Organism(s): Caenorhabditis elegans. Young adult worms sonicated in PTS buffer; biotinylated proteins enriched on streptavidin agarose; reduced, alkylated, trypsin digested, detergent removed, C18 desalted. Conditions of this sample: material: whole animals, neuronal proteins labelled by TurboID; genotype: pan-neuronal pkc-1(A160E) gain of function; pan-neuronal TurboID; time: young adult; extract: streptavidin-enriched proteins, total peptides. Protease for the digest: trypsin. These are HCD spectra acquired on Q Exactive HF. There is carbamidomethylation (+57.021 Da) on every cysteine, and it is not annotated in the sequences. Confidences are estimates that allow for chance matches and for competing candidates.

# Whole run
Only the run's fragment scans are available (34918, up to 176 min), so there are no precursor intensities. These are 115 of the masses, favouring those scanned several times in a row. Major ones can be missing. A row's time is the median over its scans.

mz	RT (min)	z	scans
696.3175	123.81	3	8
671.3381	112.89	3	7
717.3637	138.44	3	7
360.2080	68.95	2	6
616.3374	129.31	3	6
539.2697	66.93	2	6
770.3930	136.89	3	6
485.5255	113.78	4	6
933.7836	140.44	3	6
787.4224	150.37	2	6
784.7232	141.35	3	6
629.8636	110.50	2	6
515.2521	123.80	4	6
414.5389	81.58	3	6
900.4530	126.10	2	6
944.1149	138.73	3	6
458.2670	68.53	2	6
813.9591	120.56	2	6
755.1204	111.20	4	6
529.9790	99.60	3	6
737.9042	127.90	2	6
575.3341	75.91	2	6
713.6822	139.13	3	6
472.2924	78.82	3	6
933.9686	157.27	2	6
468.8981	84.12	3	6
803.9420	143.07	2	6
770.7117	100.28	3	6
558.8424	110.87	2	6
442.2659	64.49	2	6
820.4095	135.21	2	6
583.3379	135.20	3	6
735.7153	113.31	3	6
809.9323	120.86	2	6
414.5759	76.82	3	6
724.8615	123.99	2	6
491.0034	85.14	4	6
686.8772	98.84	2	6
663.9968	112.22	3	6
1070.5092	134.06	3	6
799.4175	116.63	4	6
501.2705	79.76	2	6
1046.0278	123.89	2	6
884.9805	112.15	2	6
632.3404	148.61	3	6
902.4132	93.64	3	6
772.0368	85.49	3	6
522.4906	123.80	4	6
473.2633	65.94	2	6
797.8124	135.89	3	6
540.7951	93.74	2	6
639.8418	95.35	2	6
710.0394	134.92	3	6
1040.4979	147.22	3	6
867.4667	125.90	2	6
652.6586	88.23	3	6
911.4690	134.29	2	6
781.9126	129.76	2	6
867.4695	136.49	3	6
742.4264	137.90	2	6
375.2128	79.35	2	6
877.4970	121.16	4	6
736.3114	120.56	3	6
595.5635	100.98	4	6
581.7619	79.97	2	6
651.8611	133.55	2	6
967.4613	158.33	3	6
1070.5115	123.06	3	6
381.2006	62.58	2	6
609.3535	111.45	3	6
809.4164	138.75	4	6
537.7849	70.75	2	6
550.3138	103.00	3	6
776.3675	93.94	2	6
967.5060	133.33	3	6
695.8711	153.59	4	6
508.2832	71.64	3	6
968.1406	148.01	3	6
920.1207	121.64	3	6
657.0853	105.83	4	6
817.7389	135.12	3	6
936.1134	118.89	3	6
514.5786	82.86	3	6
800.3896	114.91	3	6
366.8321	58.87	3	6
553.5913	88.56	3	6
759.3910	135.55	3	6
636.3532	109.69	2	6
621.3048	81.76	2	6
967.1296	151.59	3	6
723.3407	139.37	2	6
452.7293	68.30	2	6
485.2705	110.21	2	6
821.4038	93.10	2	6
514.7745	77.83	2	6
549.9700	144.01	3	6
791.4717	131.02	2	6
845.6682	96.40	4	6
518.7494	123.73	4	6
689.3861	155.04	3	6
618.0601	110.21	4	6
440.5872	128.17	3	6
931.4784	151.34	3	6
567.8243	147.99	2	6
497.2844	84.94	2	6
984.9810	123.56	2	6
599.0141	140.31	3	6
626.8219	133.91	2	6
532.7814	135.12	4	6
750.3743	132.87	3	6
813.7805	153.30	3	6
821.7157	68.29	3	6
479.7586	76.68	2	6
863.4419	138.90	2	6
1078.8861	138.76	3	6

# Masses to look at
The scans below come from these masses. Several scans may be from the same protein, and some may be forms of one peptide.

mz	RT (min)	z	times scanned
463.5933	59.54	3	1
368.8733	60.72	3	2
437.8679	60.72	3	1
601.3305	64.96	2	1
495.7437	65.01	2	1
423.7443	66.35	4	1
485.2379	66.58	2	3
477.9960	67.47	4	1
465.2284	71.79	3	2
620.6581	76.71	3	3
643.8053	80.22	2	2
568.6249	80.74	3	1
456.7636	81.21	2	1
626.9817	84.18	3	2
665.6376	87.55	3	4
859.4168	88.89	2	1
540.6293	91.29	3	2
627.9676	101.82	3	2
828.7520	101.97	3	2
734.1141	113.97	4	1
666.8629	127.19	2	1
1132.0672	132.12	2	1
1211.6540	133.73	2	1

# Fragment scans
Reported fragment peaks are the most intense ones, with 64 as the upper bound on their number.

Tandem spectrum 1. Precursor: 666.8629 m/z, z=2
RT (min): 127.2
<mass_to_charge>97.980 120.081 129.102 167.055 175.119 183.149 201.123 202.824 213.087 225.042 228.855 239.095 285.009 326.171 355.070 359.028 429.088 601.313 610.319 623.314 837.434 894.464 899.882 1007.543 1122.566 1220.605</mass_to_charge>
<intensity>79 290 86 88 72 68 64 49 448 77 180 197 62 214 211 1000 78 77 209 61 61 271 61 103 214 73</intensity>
Proposed peptides:
#1 IPDLGTLEATFR [99%]
Source protein: Protein F37C4.5 (CELE_ZK1055.7, O76449)
Peak annotations:
ion	m/z
Imm-F	120.081
y1	175.119
a2	183.149
b3	326.171
y11-H2O^2+	601.313
y11^2+	610.319
y5	623.314
y7	837.434
y8	894.464
y9	1007.543
y10	1122.566

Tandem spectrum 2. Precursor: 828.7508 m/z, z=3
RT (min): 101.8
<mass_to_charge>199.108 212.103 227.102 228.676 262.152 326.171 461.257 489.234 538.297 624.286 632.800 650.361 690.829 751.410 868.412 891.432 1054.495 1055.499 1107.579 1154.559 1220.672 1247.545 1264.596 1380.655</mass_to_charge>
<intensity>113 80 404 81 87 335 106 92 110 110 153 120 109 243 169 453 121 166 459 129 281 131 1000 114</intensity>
Proposed peptides:
#1 HLISAQTLGADIPNNASNEYISR [90%]
Source protein: Hydroxyacid-oxoacid transhydrogenase, mitochondrial (hphd-1, Q9U2M4)
Peak annotations:
ion	m/z
internal-PN	212.103
y2	262.152
internal-DIP	326.171
b9^2+	461.257
y4	538.297
y11-NH3^2+	624.286
y11^2+	632.800
b6	650.361
b7	751.410
y7	868.412
b20^2+	1055.499
b11	1107.579
b12	1220.672
y11-NH3	1247.545
y11	1264.596

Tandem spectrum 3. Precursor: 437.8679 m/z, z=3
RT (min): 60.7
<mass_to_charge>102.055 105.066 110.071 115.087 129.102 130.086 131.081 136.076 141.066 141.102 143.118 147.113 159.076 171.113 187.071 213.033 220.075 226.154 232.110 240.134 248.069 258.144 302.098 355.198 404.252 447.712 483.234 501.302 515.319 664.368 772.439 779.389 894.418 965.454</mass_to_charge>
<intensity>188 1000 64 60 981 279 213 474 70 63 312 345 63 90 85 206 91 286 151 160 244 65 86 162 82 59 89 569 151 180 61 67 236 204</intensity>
Proposed peptides:
#1 SCVADDYPKEK [99%]
Source protein: Hydroxyacid-oxoacid transhydrogenase, mitochondrial (hphd-1, Q9U2M4)
Peak annotations:
ion	m/z
Imm-E	102.055
y1-H2O	129.102
y1-NH3	130.086
Imm-Y	136.076
internal-VA-CO	143.118
y1	147.113
internal-AD-CO	159.076
internal-VA	171.113
internal-AD	187.071
a2	220.075
internal-PK	226.154
b2	248.069
y2-H2O	258.144
internal-ADD	302.098
internal-PKE	355.198
y3	404.252
y7^2+	447.712
y8^2+	483.234
y4	501.302
y5	664.368
y6	779.389
y7	894.418
y8	965.454

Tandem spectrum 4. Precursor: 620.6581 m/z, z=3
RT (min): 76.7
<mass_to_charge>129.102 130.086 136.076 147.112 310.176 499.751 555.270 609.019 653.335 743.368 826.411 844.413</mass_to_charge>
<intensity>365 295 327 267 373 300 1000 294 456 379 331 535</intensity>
Proposed peptides:
#1 RAEDSLATHQLTVQYK [90%]
Source protein: Transcriptional activator plp-1 (plp-1, Q94230)
Peak annotations:
ion	m/z
y1-H2O	129.102
y1-NH3	130.086
Imm-Y	136.076
y1	147.112
y2	310.176
b10^2+	555.270
b12-H2O^2+	653.335
b7	743.368
b8-H2O	826.411
b8	844.413

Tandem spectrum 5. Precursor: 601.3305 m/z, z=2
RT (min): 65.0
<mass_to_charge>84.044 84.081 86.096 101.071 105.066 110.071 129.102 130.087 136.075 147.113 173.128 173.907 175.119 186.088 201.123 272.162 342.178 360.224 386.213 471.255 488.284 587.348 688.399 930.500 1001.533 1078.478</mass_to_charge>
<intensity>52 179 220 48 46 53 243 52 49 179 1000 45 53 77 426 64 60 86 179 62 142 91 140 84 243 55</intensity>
Proposed peptides:
#1 SIANQTVQNVK [99%]
Source protein: Inheritance of peroxisomes protein 1 (spg-20, O44735)
Peak annotations:
ion	m/z
Imm-Q-NH3	84.044
Imm-K-NH3	84.081
Imm-L/I	86.096
Imm-Q	101.071
y1-H2O	129.102
y1-NH3	130.087
y1	147.113
a2	173.128
internal-AN	186.088
b2	201.123
b3	272.162
internal-VQN	342.178
y3	360.224
y4-NH3	471.255
y4	488.284
y5	587.348
y6	688.399
y8	930.500
y9	1001.533

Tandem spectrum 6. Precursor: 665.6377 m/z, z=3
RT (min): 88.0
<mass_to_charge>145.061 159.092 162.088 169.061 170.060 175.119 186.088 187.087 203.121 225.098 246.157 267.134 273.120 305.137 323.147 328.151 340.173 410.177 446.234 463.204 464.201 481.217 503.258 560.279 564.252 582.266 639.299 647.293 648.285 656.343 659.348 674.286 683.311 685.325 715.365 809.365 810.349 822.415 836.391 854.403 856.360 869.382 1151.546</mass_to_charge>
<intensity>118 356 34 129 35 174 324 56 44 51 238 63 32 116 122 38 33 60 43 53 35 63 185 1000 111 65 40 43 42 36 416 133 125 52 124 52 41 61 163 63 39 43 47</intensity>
Proposed peptides: no reliable match

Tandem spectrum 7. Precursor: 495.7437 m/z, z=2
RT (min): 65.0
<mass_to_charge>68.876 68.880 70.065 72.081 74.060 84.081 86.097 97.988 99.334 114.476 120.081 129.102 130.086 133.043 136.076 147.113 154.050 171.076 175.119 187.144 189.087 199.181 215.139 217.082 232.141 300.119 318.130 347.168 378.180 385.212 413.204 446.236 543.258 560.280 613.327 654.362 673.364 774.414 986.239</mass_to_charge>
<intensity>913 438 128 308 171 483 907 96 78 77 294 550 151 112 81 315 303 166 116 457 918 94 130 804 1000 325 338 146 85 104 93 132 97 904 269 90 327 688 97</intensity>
Proposed peptides:
#1 SETLNVDGR [99%]
Source protein: Transcriptional activator plp-1 (plp-1, Q94230)
Peak annotations:
ion	m/z
Imm-V	72.081
Imm-T	74.060
Imm-L/I	86.097
y1	175.119
internal-TL-CO	187.144
a2	189.087
internal-TL	215.139
b2	217.082
y2	232.141
b3-H2O	300.119
b3	318.130
y3	347.168
b4-H2O	413.204
y4	446.236
y5-NH3	543.258
y5	560.280
y6	673.364
y7	774.414

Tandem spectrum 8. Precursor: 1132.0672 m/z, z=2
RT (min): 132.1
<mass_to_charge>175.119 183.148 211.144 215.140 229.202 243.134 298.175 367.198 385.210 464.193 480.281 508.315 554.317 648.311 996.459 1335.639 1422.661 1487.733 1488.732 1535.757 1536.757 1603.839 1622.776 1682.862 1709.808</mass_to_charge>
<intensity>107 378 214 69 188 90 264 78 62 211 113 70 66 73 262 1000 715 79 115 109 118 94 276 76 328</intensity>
Proposed peptides:
#1 ELTPISSLSPEISNFAICER [99%]
Source protein: Replication protein A OB domain-containing protein (CELE_R03H10.6, Q9GYL9)
Peak annotations:
ion	m/z
y1	175.119
internal-PI-CO	183.148
internal-PI	211.144
a2	215.140
b2	243.134
internal-PIS	298.175
internal-PISS	385.210
y3	464.193
b5	554.317
y5	648.311
y8	996.459
y11	1335.639
y12	1422.661
y13	1535.757
y13 iso1	1536.757
y14	1622.776
y15	1709.808

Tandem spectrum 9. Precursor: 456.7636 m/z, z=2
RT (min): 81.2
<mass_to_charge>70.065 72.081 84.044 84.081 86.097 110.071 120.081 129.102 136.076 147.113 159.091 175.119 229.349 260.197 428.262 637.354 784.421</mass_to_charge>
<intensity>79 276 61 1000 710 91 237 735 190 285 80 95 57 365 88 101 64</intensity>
Proposed peptides:
#1 KFYVDLK [99%]
Source protein: Transcriptional activator plp-1 (plp-1, Q94230)
Peak annotations:
ion	m/z
Imm-V	72.081
Imm-K-NH3	84.081
Imm-L/I	86.097
Imm-F	120.081
y1-H2O	129.102
Imm-Y	136.076
y1	147.113
y2	260.197
y5	637.354
y6	784.421

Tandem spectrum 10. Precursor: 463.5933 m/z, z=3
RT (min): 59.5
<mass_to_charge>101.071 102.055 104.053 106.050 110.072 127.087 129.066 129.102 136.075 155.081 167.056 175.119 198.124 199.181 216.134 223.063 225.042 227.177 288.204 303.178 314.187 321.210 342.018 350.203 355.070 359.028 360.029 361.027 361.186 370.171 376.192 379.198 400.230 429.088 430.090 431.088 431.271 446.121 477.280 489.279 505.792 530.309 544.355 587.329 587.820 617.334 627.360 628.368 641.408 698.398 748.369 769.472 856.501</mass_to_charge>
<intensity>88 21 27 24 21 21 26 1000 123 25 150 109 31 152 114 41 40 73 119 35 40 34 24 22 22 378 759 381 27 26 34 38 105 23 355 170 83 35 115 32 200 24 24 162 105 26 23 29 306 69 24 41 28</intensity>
Proposed peptides:
#1 SKYGPSQPLKGAR [99%]
Source protein: Adenosylhomocysteinase (ahcy-1, P27604)
Peak annotations:
ion	m/z
Imm-Q	101.071
Imm-Y	136.075
y1	175.119
b2-H2O	198.124
b2	216.134
y3	303.178
y6^2+	321.210
b3-H2O	361.186
internal-GPSQ	370.171
b3	379.198
y4	431.271
y9^2+	477.280
y10^2+	505.792
y5	544.355
y11^2+	587.329
y6	641.408
b7	748.369
y7	769.472
y8	856.501

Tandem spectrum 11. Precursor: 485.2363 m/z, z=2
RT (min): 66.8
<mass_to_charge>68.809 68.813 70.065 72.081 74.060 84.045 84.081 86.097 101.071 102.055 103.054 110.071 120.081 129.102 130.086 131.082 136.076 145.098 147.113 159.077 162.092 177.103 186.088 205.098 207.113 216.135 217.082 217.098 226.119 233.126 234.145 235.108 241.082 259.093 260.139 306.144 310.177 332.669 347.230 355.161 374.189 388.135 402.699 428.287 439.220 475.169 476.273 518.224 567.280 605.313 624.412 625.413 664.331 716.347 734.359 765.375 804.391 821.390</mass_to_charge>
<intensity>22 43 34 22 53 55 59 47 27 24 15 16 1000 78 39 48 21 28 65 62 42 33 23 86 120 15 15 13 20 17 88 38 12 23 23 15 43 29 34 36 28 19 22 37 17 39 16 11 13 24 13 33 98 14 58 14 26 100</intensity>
Proposed peptides:
#1 FGTPQEYK [99%]
Source protein: Adenosylhomocysteinase (ahcy-1, P27604)
Peak annotations:
ion	m/z
Imm-P	70.065
Imm-T	74.060
Imm-E-H2O	84.045
Imm-K-NH3	84.081
Imm-Q	101.071
Imm-E	102.055
Imm-F	120.081
y1-H2O	129.102
y1-NH3	130.086
internal-GT-CO	131.082
Imm-Y	136.076
y1	147.113
internal-GT	159.077
a2	177.103
b2	205.098
internal-PQ	226.119
b3	306.144
y2	310.177
y5^2+	332.669
internal-PQE	355.161
y6-H2O^2+	374.189
y7-H2O^2+	402.699
y3	439.220
internal-PQEY	518.224
y4	567.280
y5	664.331
y6	765.375
y7-H2O	804.391

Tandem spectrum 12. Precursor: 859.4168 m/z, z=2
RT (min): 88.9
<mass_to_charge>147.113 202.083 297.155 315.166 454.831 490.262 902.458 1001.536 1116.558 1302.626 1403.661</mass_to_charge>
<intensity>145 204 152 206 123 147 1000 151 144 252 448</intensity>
Proposed peptides:
#1 NSITGEDVPLSDTVDR [90%]
Source protein: Nesprin-1 (vab-10, G5EFM4)
Peak annotations:
ion	m/z
b2	202.083
b3-H2O	297.155
b3	315.166
y4	490.262
y8	902.458
y9	1001.536
y10	1116.558
y12	1302.626
y13	1403.661

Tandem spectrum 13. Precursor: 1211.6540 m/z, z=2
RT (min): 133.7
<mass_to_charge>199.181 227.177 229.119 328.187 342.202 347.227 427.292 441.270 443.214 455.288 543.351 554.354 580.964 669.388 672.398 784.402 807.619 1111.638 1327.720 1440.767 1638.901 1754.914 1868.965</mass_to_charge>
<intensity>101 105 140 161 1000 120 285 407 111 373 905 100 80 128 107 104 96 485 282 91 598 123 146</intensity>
Proposed peptides:
#1 ILDLVDDPTIDTPSAALEPVLSK [99%]
Source protein: Ribosomal RNA-processing protein 12-like conserved domain-containing protein (CELE_Y46E12BL.2, Q965N8)
Peak annotations:
ion	m/z
a2	199.181
b2	227.177
internal-LD	229.119
internal-DLV	328.187
b3	342.202
y3	347.227
a4	427.292
internal-LDLV	441.270
internal-DLVD	443.214
b4	455.288
y5	543.351
b5	554.354
b6	669.388
y6	672.398
b7	784.402
y11	1111.638
y13	1327.720
y14	1440.767
y16	1638.901
y18	1868.965

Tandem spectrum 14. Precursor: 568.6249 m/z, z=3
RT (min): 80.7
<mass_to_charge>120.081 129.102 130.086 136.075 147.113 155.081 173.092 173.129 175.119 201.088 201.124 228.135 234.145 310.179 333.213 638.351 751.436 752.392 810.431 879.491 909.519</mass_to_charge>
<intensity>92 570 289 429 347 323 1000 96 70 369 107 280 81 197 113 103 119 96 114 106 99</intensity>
Proposed peptides:
#1 AEDSLATHQLTVQYK [90%]
Source protein: Transcriptional activator plp-1 (plp-1, Q94230)
Peak annotations:
ion	m/z
y1-H2O	129.102
y1-NH3	130.086
Imm-Y	136.075
y1	147.113
a2	173.092
internal-SL-CO	173.129
b2	201.088
internal-SL	201.124
internal-VQ	228.135
y2	310.179
y5	638.351
y6	751.436
y13^2+	752.392
y7	879.491

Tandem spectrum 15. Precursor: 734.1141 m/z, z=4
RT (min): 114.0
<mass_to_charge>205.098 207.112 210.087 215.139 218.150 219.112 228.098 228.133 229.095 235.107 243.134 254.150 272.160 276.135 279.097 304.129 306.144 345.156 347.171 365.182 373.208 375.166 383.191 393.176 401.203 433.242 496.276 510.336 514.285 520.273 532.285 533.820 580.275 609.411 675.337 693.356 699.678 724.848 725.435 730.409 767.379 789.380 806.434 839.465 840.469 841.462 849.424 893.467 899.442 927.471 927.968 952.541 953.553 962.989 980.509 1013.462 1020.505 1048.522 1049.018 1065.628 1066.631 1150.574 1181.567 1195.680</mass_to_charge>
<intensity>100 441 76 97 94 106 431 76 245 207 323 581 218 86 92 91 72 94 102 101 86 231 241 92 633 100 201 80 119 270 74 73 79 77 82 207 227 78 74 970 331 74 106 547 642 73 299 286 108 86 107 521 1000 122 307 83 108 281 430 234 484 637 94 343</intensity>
Proposed peptides:
#1 ASSFAGIGFGNAGVHLCHGLSYPISSQAK [90%]
Source protein: Hydroxyacid-oxoacid transhydrogenase, mitochondrial (hphd-1, Q9U2M4)
Peak annotations:
ion	m/z
y2	218.150
b3-H2O	228.098
internal-GIG	228.133
internal-FAG	276.135
internal-SFA	306.144
a4	365.182
b4-H2O	375.166
b4	393.176
y4	433.242
y5	520.273
y7	730.409
y22^3+	767.379
y15^2+	849.424
y8	893.467
y17^2+	927.471
y17^2+ iso1	927.968
y18^2+	962.989
y9	980.509
y20^2+	1048.522
y20^2+ iso1	1049.018
y22^2+	1150.574

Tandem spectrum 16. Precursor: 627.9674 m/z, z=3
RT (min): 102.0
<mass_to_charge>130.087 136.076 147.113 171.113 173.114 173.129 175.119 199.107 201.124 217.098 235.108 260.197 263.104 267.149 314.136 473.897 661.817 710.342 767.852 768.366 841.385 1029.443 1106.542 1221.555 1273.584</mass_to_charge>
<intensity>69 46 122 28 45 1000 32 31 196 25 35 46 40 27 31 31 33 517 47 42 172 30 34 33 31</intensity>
Proposed peptides:
#1 SIFDPTDEEARTEMLK [99%]
Source protein: Hydroxyacid-oxoacid transhydrogenase, mitochondrial (hphd-1, Q9U2M4)
Peak annotations:
ion	m/z
y1-NH3	130.087
y1	147.113
internal-PT-CO	171.113
a2	173.129
internal-PT	199.107
b2	201.124
internal-FD-CO	235.108
y2	260.197
internal-FD	263.104
internal-DPT	314.136
y11^2+	661.817
y12^2+	710.342
y13^2+	767.852
y14^2+	841.385
y9	1106.542
y10	1221.555

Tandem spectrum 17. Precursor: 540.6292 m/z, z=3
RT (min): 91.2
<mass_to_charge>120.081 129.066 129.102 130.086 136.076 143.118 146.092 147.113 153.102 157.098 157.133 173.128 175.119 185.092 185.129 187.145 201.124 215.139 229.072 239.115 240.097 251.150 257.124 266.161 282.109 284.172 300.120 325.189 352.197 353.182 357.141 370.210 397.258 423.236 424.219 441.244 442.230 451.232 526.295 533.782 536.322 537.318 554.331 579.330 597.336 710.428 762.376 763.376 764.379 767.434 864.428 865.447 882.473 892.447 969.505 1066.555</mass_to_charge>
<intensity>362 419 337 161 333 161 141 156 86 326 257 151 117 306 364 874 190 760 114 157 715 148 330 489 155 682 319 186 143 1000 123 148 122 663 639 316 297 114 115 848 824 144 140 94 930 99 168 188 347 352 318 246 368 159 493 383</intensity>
Proposed peptides:
#1 QQIAIPSDGIAEIHK [99%]
Source protein: Transcriptional activator plp-1 (plp-1, Q94230)
Peak annotations:
ion	m/z
y1-H2O	129.102
y1-NH3	130.086
y1	147.113
internal-PS-CO	157.098
internal-IA-CO	157.133
internal-PS	185.092
internal-IA	185.129
b2-H2O	239.115
b2-NH3	240.097
internal-IH	251.150
b2	257.124
y2-H2O	266.161
internal-PSD-H2O	282.109
y2	284.172
internal-PSD	300.120
b3-H2O	352.197
b3-NH3	353.182
internal-PSDG	357.141
b3	370.210
y3	397.258
b4-H2O	423.236
b4-NH3	424.219
b4	441.244
internal-AEIH	451.232
y4	526.295
y10^2+	533.782
b5-H2O	536.322
b5	554.331
y5-H2O	579.330
y5	597.336
y6	710.428
y7	767.434
y8-NH3	865.447
y8	882.473
b9-H2O	892.447
y9	969.505
y10	1066.555

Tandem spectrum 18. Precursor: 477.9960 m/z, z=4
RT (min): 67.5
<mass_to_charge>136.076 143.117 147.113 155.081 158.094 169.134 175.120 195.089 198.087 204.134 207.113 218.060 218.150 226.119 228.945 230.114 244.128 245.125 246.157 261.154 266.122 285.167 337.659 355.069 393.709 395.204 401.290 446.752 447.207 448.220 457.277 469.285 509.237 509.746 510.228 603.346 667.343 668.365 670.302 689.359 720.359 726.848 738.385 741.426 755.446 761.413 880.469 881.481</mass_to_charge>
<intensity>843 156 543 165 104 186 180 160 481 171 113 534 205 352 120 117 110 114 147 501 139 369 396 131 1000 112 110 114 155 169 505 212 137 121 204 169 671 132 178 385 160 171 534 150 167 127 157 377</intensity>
Proposed peptides:
#1 AGAHHCLGNVHANLPVNK [90%]
Source protein: 26S proteasome non-ATPase regulatory subunit 7 (rpn-8, O61792)
Peak annotations:
ion	m/z
y1	147.113
y2-NH3	244.128
y2	261.154
internal-GAH	266.122
y8^2+	446.752
b13^3+	447.207
y4	457.277
b10^2+	509.237
b13^2+	670.302
b14^2+	726.848
y7	755.446

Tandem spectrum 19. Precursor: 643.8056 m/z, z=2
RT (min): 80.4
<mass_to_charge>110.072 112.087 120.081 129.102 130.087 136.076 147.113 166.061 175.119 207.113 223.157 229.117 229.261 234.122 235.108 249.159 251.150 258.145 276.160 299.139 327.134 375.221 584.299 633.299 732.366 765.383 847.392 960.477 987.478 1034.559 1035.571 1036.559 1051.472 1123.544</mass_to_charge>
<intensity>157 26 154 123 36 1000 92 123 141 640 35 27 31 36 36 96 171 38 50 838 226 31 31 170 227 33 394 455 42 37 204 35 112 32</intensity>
Proposed peptides:
#1 YYIDVNENTR [99%]
Source protein: Transcriptional activator plp-1 (plp-1, Q94230)
Peak annotations:
ion	m/z
Imm-R-NH3	112.087
Imm-Y	136.076
y1	175.119
internal-ID	229.117
a2	299.139
b2	327.134
y5	633.299
y6	732.366
y7	847.392
y8	960.477
y9	1123.544

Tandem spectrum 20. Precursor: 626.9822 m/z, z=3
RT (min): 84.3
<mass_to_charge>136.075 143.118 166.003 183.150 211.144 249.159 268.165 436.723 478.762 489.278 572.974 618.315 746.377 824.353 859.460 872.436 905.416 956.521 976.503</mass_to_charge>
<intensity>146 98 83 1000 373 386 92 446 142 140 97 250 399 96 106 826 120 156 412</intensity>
Proposed peptides:
#1 GVNDHDVSVPLQEVQSR [90%]
Source protein: Isoform a of Facilitated glucose transporter protein 1 (fgt-1, O44827-2)
Peak annotations:
ion	m/z
y8^2+	478.762
y4	489.278
y5	618.315
y6	746.377
b8	824.353
y7	859.460
b9-H2O	905.416
y8	956.521

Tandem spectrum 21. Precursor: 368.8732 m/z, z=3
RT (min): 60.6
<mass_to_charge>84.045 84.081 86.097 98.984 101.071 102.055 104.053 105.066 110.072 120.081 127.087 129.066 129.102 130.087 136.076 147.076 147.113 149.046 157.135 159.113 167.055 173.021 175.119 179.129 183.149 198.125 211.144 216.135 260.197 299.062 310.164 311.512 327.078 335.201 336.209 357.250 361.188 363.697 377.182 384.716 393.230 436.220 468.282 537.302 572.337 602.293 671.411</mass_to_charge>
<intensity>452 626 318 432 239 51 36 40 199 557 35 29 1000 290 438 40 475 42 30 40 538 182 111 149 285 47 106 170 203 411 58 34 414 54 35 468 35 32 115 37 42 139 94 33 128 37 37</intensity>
Against scan 10, the neutral mass is about 284.16 Da lighter. Shared peaks include scan 10's b2. Shifted by that mass, divided by the ion's charge: that scan's y4 to 147.113 (y1 here), y5 to 260.197 (y2 here), y6 to 357.250 (y3 here), y6^2+ to 179.129 (y3^2+ here), y8 to 572.337 (y5 here).
Proposed peptides:
#1 SKYGPSQPLK [99%]
Source protein: Adenosylhomocysteinase (ahcy-1, P27604)
Peak annotations:
ion	m/z
Imm-Q-NH3	84.045
Imm-K-NH3	84.081
Imm-L/I	86.097
Imm-Q	101.071
y1-H2O	129.102
y1-NH3	130.087
Imm-Y	136.076
y1	147.113
y3^2+	179.129
b2-H2O	198.125
b2	216.135
y2	260.197
y6^2+	335.201
y3	357.250
b3-H2O	361.188
b4	436.220
y4-NH3	468.282
y5	572.337
b6-H2O	602.293

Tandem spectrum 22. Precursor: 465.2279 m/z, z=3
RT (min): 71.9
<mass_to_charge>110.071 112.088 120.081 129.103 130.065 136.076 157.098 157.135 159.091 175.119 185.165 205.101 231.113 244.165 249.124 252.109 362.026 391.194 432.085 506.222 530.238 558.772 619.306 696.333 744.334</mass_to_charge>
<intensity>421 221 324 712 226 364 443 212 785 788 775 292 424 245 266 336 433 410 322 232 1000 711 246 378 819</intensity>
Proposed peptides: not identified

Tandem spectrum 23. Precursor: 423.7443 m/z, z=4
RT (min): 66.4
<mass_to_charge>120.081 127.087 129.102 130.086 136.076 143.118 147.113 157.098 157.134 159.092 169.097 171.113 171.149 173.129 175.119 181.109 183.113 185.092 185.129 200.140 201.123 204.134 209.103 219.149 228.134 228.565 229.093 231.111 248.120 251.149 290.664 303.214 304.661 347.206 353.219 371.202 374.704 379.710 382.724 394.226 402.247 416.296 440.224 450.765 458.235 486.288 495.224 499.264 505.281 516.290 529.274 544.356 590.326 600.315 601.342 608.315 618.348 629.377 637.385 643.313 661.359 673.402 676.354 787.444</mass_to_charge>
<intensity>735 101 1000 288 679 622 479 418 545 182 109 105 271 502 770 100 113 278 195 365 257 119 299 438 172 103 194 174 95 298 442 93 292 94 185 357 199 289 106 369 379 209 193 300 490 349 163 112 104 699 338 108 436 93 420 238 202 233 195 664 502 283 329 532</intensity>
Proposed peptides:
#1 LHKNDIAINEQLKR [99%]
Source protein: 26S proteasome non-ATPase regulatory subunit 7 (rpn-8, O61792)
Peak annotations:
ion	m/z
b3^3+	127.087
y1	175.119
y3-NH3^2+	200.140
b2	251.149
y2	303.214
b5^2+	304.661
y6^2+	394.226
y3	416.296
y7^2+	450.765
y8^2+	486.288
y4	544.356
b5	608.315
y5	673.402
y6	787.444
Probably mixed in: RVDSANLNNIR, 3+, precursor 424.57. Ions: b3 371.202, y3 402.247, b4 458.235, y4 516.290, b5 529.274, y5 629.377, b6 643.313

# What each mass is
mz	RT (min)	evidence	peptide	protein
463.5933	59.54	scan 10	SKYGPSQPLKGAR	ahcy-1
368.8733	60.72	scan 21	SKYGPSQPLK	ahcy-1
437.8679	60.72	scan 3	SCVADDYPKEK	hphd-1
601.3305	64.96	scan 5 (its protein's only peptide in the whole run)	SIANQTVQNVK	spg-20 (rests on one peptide)
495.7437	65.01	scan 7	SETLNVDGR	plp-1
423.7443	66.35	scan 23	LHKNDIAINEQLKR	rpn-8
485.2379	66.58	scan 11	FGTPQEYK	ahcy-1
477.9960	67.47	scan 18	AGAHHCLGNVHANLPVNK	rpn-8
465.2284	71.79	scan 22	unassigned	-
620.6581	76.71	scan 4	RAEDSLATHQLTVQYK	plp-1
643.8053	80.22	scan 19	YYIDVNENTR	plp-1
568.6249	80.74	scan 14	AEDSLATHQLTVQYK	plp-1
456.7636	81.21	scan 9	KFYVDLK	plp-1
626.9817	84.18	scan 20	GVNDHDVSVPLQEVQSR	fgt-1
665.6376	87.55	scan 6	unassigned	-
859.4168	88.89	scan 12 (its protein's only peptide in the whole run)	NSITGEDVPLSDTVDR	vab-10 (rests on one peptide)
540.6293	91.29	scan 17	QQIAIPSDGIAEIHK	plp-1
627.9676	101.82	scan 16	SIFDPTDEEARTEMLK	hphd-1
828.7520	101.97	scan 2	HLISAQTLGADIPNNASNEYISR	hphd-1
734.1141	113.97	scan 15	ASSFAGIGFGNAGVHLCHGLSYPISSQAK	hphd-1
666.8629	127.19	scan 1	IPDLGTLEATFR	Protein F37C4.5 (O76449)
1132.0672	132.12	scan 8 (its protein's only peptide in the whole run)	ELTPISSLSPEISNFAICER	Replication protein A OB domain-containing protein (Q9GYL9) (rests on one peptide)
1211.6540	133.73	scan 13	ILDLVDDPTIDTPSAALEPVLSK	Ribosomal RNA-processing protein 12-like conserved domain-containing protein (Q965N8)

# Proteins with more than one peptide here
- Scans 2, 3, 15 and 16: 4 peptides of Hydroxyacid-oxoacid transhydrogenase, mitochondrial (hphd-1, Q9U2M4). These scans cover residues 294-349 and 377-399 of its 465 residues.
- Scans 4, 7, 9, 14, 17 and 19: 6 peptides of Transcriptional activator plp-1 (plp-1, Q94230). These scans cover residues 12-27, 29-38, 94-109 and 131-145 of its 226 residues.
- Scans 10, 11 and 21: 3 peptides of Adenosylhomocysteinase (ahcy-1, P27604). These scans cover residues 38-50 and 378-385 of its 437 residues.
- Scans 18 and 23: 2 peptides of 26S proteasome non-ATPase regulatory subunit 7 (rpn-8, O61792). These scans cover residues 23-40 and 134-147 of its 362 residues.